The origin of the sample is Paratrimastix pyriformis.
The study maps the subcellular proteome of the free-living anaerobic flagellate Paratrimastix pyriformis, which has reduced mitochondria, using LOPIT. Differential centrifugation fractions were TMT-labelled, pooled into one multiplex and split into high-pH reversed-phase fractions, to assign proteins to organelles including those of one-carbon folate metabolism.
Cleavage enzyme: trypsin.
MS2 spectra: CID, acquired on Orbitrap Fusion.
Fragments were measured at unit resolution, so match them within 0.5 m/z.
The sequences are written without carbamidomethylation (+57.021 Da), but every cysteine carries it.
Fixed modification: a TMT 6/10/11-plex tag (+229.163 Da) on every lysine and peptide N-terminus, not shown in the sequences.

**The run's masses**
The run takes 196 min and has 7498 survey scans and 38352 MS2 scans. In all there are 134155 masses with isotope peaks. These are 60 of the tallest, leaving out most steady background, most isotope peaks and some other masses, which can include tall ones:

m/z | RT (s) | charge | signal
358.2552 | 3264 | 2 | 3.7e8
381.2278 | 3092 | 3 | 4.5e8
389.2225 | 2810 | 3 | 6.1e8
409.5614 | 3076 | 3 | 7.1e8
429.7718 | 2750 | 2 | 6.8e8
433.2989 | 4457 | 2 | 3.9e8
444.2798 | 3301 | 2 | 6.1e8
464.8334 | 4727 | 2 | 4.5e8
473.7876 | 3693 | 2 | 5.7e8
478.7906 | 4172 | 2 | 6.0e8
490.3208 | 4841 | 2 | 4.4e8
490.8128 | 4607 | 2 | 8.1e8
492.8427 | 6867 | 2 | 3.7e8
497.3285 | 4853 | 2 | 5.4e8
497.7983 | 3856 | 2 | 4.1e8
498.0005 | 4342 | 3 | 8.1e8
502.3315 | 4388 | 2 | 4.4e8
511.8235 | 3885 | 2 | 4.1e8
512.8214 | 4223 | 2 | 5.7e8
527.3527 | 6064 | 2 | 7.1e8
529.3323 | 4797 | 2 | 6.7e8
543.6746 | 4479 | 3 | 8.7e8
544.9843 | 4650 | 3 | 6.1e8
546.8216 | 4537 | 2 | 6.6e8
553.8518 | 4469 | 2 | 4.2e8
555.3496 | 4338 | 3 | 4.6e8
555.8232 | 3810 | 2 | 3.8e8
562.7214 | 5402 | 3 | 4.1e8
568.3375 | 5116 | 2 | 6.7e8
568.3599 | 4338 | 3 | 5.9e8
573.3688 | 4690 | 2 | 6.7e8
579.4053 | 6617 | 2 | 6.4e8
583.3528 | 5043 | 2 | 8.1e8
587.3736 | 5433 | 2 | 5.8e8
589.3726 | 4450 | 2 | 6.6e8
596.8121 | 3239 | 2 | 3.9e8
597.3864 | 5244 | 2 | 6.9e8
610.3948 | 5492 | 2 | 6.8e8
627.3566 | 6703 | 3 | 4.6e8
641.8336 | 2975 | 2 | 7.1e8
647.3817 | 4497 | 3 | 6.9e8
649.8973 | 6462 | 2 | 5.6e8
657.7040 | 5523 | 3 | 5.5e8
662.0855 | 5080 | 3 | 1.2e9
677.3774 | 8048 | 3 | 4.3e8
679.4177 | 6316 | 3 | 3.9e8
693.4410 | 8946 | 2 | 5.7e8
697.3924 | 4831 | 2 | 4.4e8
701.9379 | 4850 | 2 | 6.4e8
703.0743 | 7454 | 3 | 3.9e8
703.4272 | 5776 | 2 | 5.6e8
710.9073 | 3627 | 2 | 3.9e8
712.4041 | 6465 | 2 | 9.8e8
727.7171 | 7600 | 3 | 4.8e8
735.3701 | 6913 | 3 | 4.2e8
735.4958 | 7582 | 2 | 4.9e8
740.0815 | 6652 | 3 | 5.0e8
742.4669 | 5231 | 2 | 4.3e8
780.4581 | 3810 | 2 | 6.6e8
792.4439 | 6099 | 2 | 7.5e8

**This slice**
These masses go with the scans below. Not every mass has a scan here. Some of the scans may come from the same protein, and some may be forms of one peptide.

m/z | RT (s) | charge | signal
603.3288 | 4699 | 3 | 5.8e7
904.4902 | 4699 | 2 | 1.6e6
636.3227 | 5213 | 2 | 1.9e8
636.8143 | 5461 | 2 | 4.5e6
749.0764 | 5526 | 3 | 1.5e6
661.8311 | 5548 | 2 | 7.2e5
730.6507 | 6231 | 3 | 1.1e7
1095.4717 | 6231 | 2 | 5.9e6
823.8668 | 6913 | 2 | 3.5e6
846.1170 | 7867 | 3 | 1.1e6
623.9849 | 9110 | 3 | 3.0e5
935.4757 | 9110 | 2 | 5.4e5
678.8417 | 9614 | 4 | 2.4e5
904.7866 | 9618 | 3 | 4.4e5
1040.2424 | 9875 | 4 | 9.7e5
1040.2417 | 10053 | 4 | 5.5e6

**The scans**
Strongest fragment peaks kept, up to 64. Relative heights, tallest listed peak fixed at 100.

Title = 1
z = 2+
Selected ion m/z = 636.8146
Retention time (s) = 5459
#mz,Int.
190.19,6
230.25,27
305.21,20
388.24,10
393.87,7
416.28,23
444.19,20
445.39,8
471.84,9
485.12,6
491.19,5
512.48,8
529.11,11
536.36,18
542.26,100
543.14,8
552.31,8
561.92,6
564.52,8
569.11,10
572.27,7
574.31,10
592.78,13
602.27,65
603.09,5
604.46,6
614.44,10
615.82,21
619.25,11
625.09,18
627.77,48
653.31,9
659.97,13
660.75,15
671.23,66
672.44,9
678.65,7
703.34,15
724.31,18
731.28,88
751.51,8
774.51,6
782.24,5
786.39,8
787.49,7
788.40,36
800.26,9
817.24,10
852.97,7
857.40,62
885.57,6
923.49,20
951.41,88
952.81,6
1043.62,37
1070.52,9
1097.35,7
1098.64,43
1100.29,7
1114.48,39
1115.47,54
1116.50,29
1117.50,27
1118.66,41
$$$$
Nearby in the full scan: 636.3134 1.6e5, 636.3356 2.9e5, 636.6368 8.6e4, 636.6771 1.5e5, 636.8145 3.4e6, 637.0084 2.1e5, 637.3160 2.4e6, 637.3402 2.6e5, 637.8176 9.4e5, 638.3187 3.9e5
Peptide: WGEQ[+0.9840]GYFR, 0.99
Fragment ions: 305.21 (y2-17) | 388.24 (a1) | 416.28 (b1) | 485.12 (y3) | 542.26 (y4) | 543.14 (y4 isotope) | 574.31 (a3) | 602.27 (b3) | 603.09 (b3 isotope) | 627.77 (precursor-18^2+) | 653.31 (y5-18) | 671.23 (y5) | 703.34 (a4) | 731.28 (b4) | 782.24 (y6-18) | 788.40 (b5) | 800.26 (y6) | 857.40 (y7) | 951.41 (b6) | 1070.52 (a7) | 1098.64 (b7)

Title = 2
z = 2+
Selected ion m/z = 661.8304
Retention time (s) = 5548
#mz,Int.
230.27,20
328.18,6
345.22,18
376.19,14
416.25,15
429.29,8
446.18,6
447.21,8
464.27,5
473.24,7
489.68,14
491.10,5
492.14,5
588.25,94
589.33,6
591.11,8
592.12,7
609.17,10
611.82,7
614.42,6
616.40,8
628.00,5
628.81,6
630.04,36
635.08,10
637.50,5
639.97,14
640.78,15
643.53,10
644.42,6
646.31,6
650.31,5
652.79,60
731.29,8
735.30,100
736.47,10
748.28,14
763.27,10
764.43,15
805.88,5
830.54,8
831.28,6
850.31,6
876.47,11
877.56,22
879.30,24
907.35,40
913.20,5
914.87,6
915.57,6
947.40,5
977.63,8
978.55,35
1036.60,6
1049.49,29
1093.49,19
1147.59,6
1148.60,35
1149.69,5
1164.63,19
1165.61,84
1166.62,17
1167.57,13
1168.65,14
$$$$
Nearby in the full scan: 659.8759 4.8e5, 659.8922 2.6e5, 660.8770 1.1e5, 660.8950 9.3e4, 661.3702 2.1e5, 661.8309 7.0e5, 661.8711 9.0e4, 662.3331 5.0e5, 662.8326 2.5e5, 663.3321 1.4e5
Peptide: WGDCMVAVR, 0.99
Fragment ions: 328.18 (y3-17) | 345.22 (y3) | 416.25 (b1) | 473.24 (b2) | 588.25 (b3) | 589.33 (b3 isotope) | 652.79 (precursor-18^2+) | 731.29 (b4-17) | 735.30 (y6) | 736.47 (y6 isotope) | 748.28 (b4) | 850.31 (y7) | 879.30 (b5) | 907.35 (y8) | 978.55 (b6) | 1049.49 (b7) | 1148.60 (b8) | 1149.69 (b8 isotope)

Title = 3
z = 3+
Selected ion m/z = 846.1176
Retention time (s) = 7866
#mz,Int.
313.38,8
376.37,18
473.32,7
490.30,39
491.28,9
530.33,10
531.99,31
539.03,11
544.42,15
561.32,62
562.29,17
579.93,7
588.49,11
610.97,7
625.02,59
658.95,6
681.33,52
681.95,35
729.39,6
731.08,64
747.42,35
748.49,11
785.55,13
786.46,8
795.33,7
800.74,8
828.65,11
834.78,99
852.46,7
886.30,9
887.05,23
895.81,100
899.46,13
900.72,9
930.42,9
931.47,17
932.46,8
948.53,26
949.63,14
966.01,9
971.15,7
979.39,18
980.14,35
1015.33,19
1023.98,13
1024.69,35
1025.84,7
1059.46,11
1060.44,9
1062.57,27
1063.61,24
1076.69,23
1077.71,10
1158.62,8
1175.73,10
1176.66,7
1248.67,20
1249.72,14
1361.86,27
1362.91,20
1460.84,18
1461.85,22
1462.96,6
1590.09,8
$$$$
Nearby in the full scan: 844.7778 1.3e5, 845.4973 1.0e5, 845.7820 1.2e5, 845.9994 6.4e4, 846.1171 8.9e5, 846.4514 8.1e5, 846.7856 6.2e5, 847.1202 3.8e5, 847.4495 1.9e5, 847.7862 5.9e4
Peptide: GVENGVNYWIVQNSWANK, 0.99
Fragment ions: 376.37 (y1) | 473.32 (y2-17) | 490.30 (y2) | 491.28 (y2 isotope) | 531.99 (b8^2+) | 539.03 (y7^2+) | 544.42 (y3-17) | 561.32 (y3) | 562.29 (y3 isotope) | 588.49 (y8^2+) | 625.02 (b9^2+) | 681.33 (b10^2+) | 731.08 (b11^2+) | 747.42 (y4) | 748.49 (y4 isotope) | 785.55 (b6) | 786.46 (b6 isotope) | 795.33 (b12^2+) | 834.78 (y5) | 895.81 (b14^2+) | 899.46 (b7) | 931.47 (y6-17) | 932.46 (y6-17 isotope) | 948.53 (y6) | 949.63 (y6 isotope) | 1015.33 (b16-18^2+) | 1023.98 (b16^2+) | 1062.57 (b8) | 1076.69 (y7) | 1077.71 (y7 isotope) | 1158.62 (y8-17) | 1175.73 (y8) | 1176.66 (y8 isotope) | 1248.67 (b9) | 1249.72 (b9 isotope) | 1361.86 (b10) | 1362.91 (b10 isotope) | 1460.84 (b11)

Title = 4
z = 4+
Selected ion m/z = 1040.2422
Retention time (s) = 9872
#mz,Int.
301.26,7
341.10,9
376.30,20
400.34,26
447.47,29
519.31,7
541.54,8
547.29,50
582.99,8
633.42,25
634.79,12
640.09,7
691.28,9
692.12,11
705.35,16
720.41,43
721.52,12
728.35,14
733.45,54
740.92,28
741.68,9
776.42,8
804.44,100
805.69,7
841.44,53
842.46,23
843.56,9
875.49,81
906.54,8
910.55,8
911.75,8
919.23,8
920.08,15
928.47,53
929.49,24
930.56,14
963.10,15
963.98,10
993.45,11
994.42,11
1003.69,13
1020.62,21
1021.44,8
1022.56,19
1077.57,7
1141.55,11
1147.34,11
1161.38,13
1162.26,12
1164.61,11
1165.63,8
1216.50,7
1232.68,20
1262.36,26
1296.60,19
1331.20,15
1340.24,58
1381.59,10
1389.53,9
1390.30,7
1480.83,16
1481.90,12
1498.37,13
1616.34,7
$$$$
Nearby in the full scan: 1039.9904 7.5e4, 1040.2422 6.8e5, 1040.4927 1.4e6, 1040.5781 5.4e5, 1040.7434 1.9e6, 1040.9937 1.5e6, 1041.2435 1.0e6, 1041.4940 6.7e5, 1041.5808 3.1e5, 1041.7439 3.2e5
Peptide: CPAGLLSPQDLVSCDYLDSGCN[+0.9840]GGNLGNSWSWAK, 0.60; else CPAGLLSPQDLVSCDYLDSGCNGGN[+0.9840]LGNSWSWAK, 0.15; else CPAGLLSPQDLVSCDYLDSGCNGGNLGN[+0.9840]SWSWAK, 0.15
The doubt is over which residue is modified.
Fragment ions under the best match: 376.30 (y1) | 447.47 (y2) | 582.99 (y8^2+) | 633.42 (y3) | 720.41 (y4) | 721.52 (y4 isotope) | 728.35 (b5) | 740.92 (b12^2+) | 841.44 (b6) | 842.46 (b6 isotope) | 906.54 (y5) | 910.55 (b7-18) | 928.47 (b7) | 929.49 (b7 isotope) | 963.10 (y16^2+) | 993.45 (y6) | 1003.69 (b16^2+) | 1020.62 (y17^2+) | 1161.38 (b19^2+) | 1164.61 (y8) | 1165.63 (y8 isotope) | 1216.50 (y20^2+) | 1389.53 (y23^2+) | 1480.83 (b12) | 1481.90 (b12 isotope)

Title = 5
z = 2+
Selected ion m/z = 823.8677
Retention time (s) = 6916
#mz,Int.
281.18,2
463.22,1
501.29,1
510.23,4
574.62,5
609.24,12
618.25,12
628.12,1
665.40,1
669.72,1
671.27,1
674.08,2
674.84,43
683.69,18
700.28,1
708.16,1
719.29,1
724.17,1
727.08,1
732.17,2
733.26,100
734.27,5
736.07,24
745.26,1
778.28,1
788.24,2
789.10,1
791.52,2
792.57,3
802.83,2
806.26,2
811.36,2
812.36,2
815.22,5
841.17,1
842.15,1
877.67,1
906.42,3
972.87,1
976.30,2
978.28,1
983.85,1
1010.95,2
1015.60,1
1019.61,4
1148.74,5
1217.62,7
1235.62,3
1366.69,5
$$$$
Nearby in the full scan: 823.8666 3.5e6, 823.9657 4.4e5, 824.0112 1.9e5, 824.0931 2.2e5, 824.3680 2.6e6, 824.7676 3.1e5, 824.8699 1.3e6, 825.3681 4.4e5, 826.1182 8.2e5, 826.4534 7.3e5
Peptide: GTNECDIESMVY, 0.90
Fragment ions: 281.18 (y2) | 906.42 (b6) | 1019.61 (b7) | 1148.74 (b8) | 1217.62 (b9-18) | 1235.62 (b9) | 1366.69 (b10)

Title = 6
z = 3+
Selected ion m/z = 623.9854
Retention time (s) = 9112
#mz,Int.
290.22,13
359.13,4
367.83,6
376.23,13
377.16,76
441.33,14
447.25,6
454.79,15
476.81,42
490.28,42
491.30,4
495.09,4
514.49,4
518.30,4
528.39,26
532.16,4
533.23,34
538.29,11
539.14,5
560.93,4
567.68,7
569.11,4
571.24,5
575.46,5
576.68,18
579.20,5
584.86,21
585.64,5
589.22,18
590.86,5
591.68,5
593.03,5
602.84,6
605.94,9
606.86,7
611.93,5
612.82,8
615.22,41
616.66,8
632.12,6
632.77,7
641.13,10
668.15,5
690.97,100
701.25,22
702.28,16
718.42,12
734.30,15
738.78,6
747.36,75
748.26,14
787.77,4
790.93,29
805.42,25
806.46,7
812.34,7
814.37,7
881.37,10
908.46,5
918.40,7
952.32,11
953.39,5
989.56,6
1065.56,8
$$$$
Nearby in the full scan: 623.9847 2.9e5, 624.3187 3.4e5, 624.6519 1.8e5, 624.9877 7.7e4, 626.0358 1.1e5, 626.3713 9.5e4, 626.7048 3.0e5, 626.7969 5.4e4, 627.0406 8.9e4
Peptide: SCWAFALSEVLSDR, 0.99
Fragment ions: 290.22 (y2) | 359.13 (y3-18) | 377.16 (y3) | 441.33 (b5^2+) | 490.28 (y4) | 491.30 (y4 isotope) | 533.23 (b7^2+) | 571.24 (y5-18) | 576.68 (b8^2+) | 589.22 (y5) | 641.13 (b9^2+) | 690.97 (b10^2+) | 701.25 (y6-17) | 718.42 (y6) | 734.30 (b4) | 747.36 (b11^2+) | 790.93 (b12^2+) | 805.42 (y7) | 806.46 (y7 isotope) | 881.37 (b5) | 918.40 (y8) | 952.32 (b6) | 953.39 (b6 isotope) | 989.56 (y9) | 1065.56 (b7)

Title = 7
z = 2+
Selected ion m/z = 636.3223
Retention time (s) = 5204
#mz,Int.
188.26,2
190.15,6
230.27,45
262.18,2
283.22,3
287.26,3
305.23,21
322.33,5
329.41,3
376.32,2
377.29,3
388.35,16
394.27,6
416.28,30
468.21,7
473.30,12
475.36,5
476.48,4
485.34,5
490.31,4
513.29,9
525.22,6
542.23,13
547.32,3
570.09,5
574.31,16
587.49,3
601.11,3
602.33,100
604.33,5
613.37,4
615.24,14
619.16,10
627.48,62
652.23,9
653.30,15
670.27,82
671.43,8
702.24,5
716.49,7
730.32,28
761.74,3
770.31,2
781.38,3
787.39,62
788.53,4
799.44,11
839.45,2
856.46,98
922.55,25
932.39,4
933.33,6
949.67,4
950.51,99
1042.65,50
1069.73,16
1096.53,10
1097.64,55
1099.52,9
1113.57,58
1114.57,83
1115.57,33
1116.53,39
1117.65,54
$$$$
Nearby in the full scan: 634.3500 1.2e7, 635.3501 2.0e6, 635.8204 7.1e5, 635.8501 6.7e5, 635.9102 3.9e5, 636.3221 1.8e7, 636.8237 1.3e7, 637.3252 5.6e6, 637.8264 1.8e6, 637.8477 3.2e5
Against scan 1, this peptide measures about 0.98 Da lighter. Shared peaks include scan 1's b1, b3, y3 and y4.
Peptide: WGEQGYFR, 0.99
Fragment ions: 305.23 (y2-17) | 322.33 (y2) | 388.35 (a1) | 416.28 (b1) | 468.21 (y3-17) | 473.30 (b2) | 485.34 (y3) | 525.22 (y4-17) | 542.23 (y4) | 574.31 (a3) | 602.33 (b3) | 627.48 (precursor-18^2+) | 653.30 (y5-17) | 670.27 (y5) | 671.43 (y5 isotope) | 730.32 (b4) | 770.31 (b5-17) | 781.38 (y6-18) | 787.39 (b5) | 788.53 (b5 isotope) | 799.44 (y6) | 839.45 (y7-17) | 856.46 (y7) | 932.39 (b6-18) | 950.51 (b6) | 1097.64 (b7)

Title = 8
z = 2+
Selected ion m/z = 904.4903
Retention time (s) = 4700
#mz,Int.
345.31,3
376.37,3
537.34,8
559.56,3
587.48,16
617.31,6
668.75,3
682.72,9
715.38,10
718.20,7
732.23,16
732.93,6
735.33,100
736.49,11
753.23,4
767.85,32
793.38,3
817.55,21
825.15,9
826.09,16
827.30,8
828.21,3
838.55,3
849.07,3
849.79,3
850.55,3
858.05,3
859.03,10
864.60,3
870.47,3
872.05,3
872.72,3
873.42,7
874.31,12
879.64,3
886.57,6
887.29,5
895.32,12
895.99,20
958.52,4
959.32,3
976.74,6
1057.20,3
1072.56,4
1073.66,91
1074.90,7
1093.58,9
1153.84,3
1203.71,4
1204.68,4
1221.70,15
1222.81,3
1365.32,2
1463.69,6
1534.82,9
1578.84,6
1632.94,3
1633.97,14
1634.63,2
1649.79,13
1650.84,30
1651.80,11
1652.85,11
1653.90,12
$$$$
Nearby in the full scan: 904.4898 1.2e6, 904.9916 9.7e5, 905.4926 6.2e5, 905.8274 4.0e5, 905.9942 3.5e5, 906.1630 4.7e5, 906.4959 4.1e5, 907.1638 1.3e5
Relative to scan 2, the neutral mass is about 485.32 Da heavier. The peaks in common include that scan's y3, y6 and y7. Moved by the same mass: scan 2's b2 to 958.52 (b4 here), b3 to 1073.66 (b5 here), b6 to 1463.69 (b8 here), b7 to 1534.82 (b9 here), b8 to 1633.97 (b10 here).
Peptide: KQWGDCMVAVR, 0.99
Fragment ions: 345.31 (y3) | 537.34 (b5^2+) | 559.56 (a1) | 587.48 (b1) | 715.38 (b2) | 735.33 (y6) | 736.49 (y6 isotope) | 767.85 (b9^2+) | 817.55 (b10^2+) | 850.55 (y7) | 895.32 (precursor-18^2+) | 958.52 (b4) | 959.32 (b4 isotope) | 1073.66 (b5) | 1093.58 (y9) | 1203.71 (y10-18) | 1204.68 (y10-17) | 1221.70 (y10) | 1222.81 (y10 isotope) | 1463.69 (b8) | 1534.82 (b9) | 1633.97 (b10)

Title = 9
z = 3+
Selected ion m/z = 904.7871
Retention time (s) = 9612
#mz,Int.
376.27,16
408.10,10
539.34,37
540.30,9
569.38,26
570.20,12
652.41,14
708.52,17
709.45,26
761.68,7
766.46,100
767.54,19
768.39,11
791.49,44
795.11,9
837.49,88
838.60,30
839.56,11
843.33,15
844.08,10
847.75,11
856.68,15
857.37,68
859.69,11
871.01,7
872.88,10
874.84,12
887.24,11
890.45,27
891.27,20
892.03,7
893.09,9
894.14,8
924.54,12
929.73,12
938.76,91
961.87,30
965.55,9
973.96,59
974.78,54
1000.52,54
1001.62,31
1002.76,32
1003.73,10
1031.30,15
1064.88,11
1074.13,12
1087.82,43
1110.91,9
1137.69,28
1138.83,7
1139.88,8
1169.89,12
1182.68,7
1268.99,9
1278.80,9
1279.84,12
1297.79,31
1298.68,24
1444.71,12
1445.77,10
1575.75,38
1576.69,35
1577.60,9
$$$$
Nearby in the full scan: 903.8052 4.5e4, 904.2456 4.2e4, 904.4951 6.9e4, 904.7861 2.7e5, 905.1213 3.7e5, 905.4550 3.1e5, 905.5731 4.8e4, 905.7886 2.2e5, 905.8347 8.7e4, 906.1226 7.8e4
Peptide: EVAFDVYEDFMHYAGGIYK, 0.99
Fragment ions: 376.27 (y1) | 539.34 (y2) | 540.30 (y2 isotope) | 569.38 (y8^2+) | 652.41 (y3) | 708.52 (y10^2+) | 709.45 (y4) | 766.46 (y5) | 767.54 (y5 isotope) | 791.49 (b5) | 837.49 (y6) | 838.60 (y6 isotope) | 857.37 (b12^2+) | 890.45 (b6) | 891.27 (b6 isotope) | 938.76 (b13^2+) | 961.87 (y14^2+) | 973.96 (b14^2+) | 1000.52 (y7) | 1001.62 (y7 isotope) | 1002.76 (b15^2+) | 1031.30 (b16^2+) | 1087.82 (b17^2+) | 1137.69 (y8) | 1138.83 (y8 isotope) | 1182.68 (b8) | 1444.71 (b10) | 1445.77 (b10 isotope) | 1575.75 (b11) | 1576.69 (b11 isotope)

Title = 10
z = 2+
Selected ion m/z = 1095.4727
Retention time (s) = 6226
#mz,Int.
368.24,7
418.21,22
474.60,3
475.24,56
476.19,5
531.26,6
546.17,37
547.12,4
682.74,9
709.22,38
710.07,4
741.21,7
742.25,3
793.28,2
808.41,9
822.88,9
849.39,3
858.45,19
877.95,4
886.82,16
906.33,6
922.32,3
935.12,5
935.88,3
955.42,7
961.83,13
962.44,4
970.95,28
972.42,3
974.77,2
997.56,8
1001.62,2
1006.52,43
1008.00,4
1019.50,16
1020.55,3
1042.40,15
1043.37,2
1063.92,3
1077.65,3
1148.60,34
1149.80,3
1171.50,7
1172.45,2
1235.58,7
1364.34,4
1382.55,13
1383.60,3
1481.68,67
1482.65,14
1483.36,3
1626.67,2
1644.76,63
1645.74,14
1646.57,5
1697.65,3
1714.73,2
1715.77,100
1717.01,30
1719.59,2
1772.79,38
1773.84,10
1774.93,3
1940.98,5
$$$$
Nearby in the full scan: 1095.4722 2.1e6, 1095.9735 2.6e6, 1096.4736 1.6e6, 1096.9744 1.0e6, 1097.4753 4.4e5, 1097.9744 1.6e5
Against scan 5, the neutral mass is about 543.21 Da heavier. The peaks in common include scan 5's b6, b7, b8 and b9.
Peptide: GTNECDIESM[+15.9949]VYAGPAAC, 0.99
Fragment ions: 418.21 (y4) | 475.24 (y5) | 476.19 (y5 isotope) | 546.17 (y6) | 547.12 (y6 isotope) | 709.22 (y7) | 710.07 (y7 isotope) | 808.41 (y8) | 906.33 (b6) | 955.42 (y9) | 1001.62 (b7-18) | 1019.50 (b7) | 1020.55 (b7 isotope) | 1042.40 (y10) | 1043.37 (y10 isotope) | 1148.60 (b8) | 1171.50 (y11) | 1172.45 (y11 isotope) | 1235.58 (b9) | 1382.55 (b10) | 1383.60 (b10 isotope) | 1481.68 (b11) | 1482.65 (b11 isotope) | 1626.67 (b12-18) | 1644.76 (b12) | 1645.74 (b12 isotope) | 1697.65 (b13-18) | 1715.77 (b13) | 1772.79 (b14) | 1773.84 (b14 isotope) | 1940.98 (b16)

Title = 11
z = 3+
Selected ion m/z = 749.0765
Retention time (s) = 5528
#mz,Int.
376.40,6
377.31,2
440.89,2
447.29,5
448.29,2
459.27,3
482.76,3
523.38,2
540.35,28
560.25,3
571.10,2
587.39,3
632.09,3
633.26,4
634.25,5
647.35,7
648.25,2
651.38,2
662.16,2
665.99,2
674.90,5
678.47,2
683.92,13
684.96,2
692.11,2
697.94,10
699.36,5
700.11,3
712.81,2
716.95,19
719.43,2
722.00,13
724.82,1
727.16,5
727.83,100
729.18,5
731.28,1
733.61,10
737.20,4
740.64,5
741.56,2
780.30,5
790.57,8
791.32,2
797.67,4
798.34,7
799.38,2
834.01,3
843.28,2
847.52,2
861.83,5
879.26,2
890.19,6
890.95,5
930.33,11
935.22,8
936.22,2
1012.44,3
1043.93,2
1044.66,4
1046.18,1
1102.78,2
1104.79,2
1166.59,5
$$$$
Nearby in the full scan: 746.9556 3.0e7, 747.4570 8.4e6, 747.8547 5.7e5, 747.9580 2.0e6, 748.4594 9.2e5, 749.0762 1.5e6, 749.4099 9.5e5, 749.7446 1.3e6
Peptide: TKFEDWTVEQM[+15.9949]K, 0.99
Fragment ions: 376.40 (y1) | 377.31 (y1 isotope) | 523.38 (y2) | 540.35 (b5^2+) | 651.38 (y3) | 683.92 (b7^2+) | 733.61 (b8^2+) | 780.30 (y4) | 1166.59 (y7)

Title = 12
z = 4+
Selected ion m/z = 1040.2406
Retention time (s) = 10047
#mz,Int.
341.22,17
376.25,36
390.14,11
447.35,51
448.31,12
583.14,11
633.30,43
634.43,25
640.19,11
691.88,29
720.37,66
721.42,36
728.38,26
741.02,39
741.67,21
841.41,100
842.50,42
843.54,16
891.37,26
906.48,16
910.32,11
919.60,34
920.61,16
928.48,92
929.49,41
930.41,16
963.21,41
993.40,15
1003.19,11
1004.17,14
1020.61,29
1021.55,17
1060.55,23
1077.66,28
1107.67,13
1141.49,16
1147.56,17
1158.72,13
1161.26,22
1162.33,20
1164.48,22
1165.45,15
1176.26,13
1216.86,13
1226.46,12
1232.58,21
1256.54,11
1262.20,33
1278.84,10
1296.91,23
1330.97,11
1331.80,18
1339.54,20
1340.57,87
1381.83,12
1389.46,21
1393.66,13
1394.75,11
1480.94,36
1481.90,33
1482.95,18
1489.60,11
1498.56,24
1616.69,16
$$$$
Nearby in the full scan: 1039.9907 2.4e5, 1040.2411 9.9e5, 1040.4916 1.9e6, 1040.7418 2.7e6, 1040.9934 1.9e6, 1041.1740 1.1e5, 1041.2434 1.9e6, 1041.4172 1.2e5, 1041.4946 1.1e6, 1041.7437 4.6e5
Peptide: CPAGLLSPQDLVSCDYLDSGCN[+0.9840]GGNLGNSWSWAK, 0.55; else CPAGLLSPQDLVSCDYLDSGCNGGN[+0.9840]LGNSWSWAK, 0.15; else CPAGLLSPQDLVSCDYLDSGCNGGNLGN[+0.9840]SWSWAK, 0.10
The doubt is over which residue is modified.
Fragment ions under the best match: 376.25 (y1) | 390.14 (b1) | 447.35 (y2) | 448.31 (y2 isotope) | 633.30 (y3) | 720.37 (y4) | 721.42 (y4 isotope) | 728.38 (b5) | 741.02 (b12^2+) | 841.41 (b6) | 842.50 (b6 isotope) | 906.48 (y5) | 919.60 (y15^2+) | 928.48 (b7) | 929.49 (b7 isotope) | 963.21 (y16^2+) | 993.40 (y6) | 1020.61 (y17^2+) | 1107.67 (y7) | 1147.56 (y8-17) | 1158.72 (y19^2+) | 1161.26 (b19^2+) | 1164.48 (y8) | 1165.45 (y8 isotope) | 1339.54 (y22^2+) | 1381.83 (b11) | 1389.46 (y23^2+) | 1480.94 (b12) | 1481.90 (b12 isotope)

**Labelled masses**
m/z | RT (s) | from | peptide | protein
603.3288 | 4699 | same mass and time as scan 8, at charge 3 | KQWGDCMVAVR | Gut-specific cysteine proteinase (A0ABQ8UFJ1)
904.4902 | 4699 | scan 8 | KQWGDCMVAVR | Gut-specific cysteine proteinase (A0ABQ8UFJ1)
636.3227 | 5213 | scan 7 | WGEQGYFR | Gut-specific cysteine proteinase (A0ABQ8UFJ1)
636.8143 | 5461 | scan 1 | WGEQ[+0.9840]GYFR | Gut-specific cysteine proteinase (A0ABQ8UFJ1)
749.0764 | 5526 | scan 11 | TKFEDWTVEQM[+15.9949]K | Gut-specific cysteine proteinase (A0ABQ8UFJ1)
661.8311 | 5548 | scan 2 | WGDCMVAVR | Gut-specific cysteine proteinase (A0ABQ8UFJ1)
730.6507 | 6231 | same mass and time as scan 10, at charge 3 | GTNECDIESM[+15.9949]VYAGPAAC | Gut-specific cysteine proteinase (A0ABQ8UFJ1)
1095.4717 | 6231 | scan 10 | GTNECDIESM[+15.9949]VYAGPAAC | Gut-specific cysteine proteinase (A0ABQ8UFJ1)
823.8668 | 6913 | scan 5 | GTNECDIESMVY | Gut-specific cysteine proteinase (A0ABQ8UFJ1)
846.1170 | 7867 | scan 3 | GVENGVNYWIVQNSWANK | Gut-specific cysteine proteinase (A0ABQ8UFJ1)
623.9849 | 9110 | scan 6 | SCWAFALSEVLSDR | Gut-specific cysteine proteinase (A0ABQ8UFJ1)
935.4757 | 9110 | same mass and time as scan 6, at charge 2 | SCWAFALSEVLSDR | Gut-specific cysteine proteinase (A0ABQ8UFJ1)
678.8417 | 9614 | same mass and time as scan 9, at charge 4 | EVAFDVYEDFMHYAGGIYK | Gut-specific cysteine proteinase (A0ABQ8UFJ1)
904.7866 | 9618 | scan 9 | EVAFDVYEDFMHYAGGIYK | Gut-specific cysteine proteinase (A0ABQ8UFJ1)
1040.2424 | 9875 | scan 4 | CPAGLLSPQDLVSCDYLDSGCN[+0.9840]GGNLGNSWSWAK (site uncertain) | Gut-specific cysteine proteinase (A0ABQ8UFJ1)
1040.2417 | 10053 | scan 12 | CPAGLLSPQDLVSCDYLDSGCN[+0.9840]GGNLGNSWSWAK (uncertain) | Gut-specific cysteine proteinase (A0ABQ8UFJ1), if the peptide is right

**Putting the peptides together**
- Scans 1, 2, 3, 4, 5, 6, 7, 8, 9, 10 and 11: 10 peptides of Gut-specific cysteine proteinase (PAPYR_6315, A0ABQ8UFJ1). These scans cover residues 40-51, 81-91, 98-111, 117-150, 209-227, 245-270 and 274-291 of its 291 residues. Scan 12 may belong here too.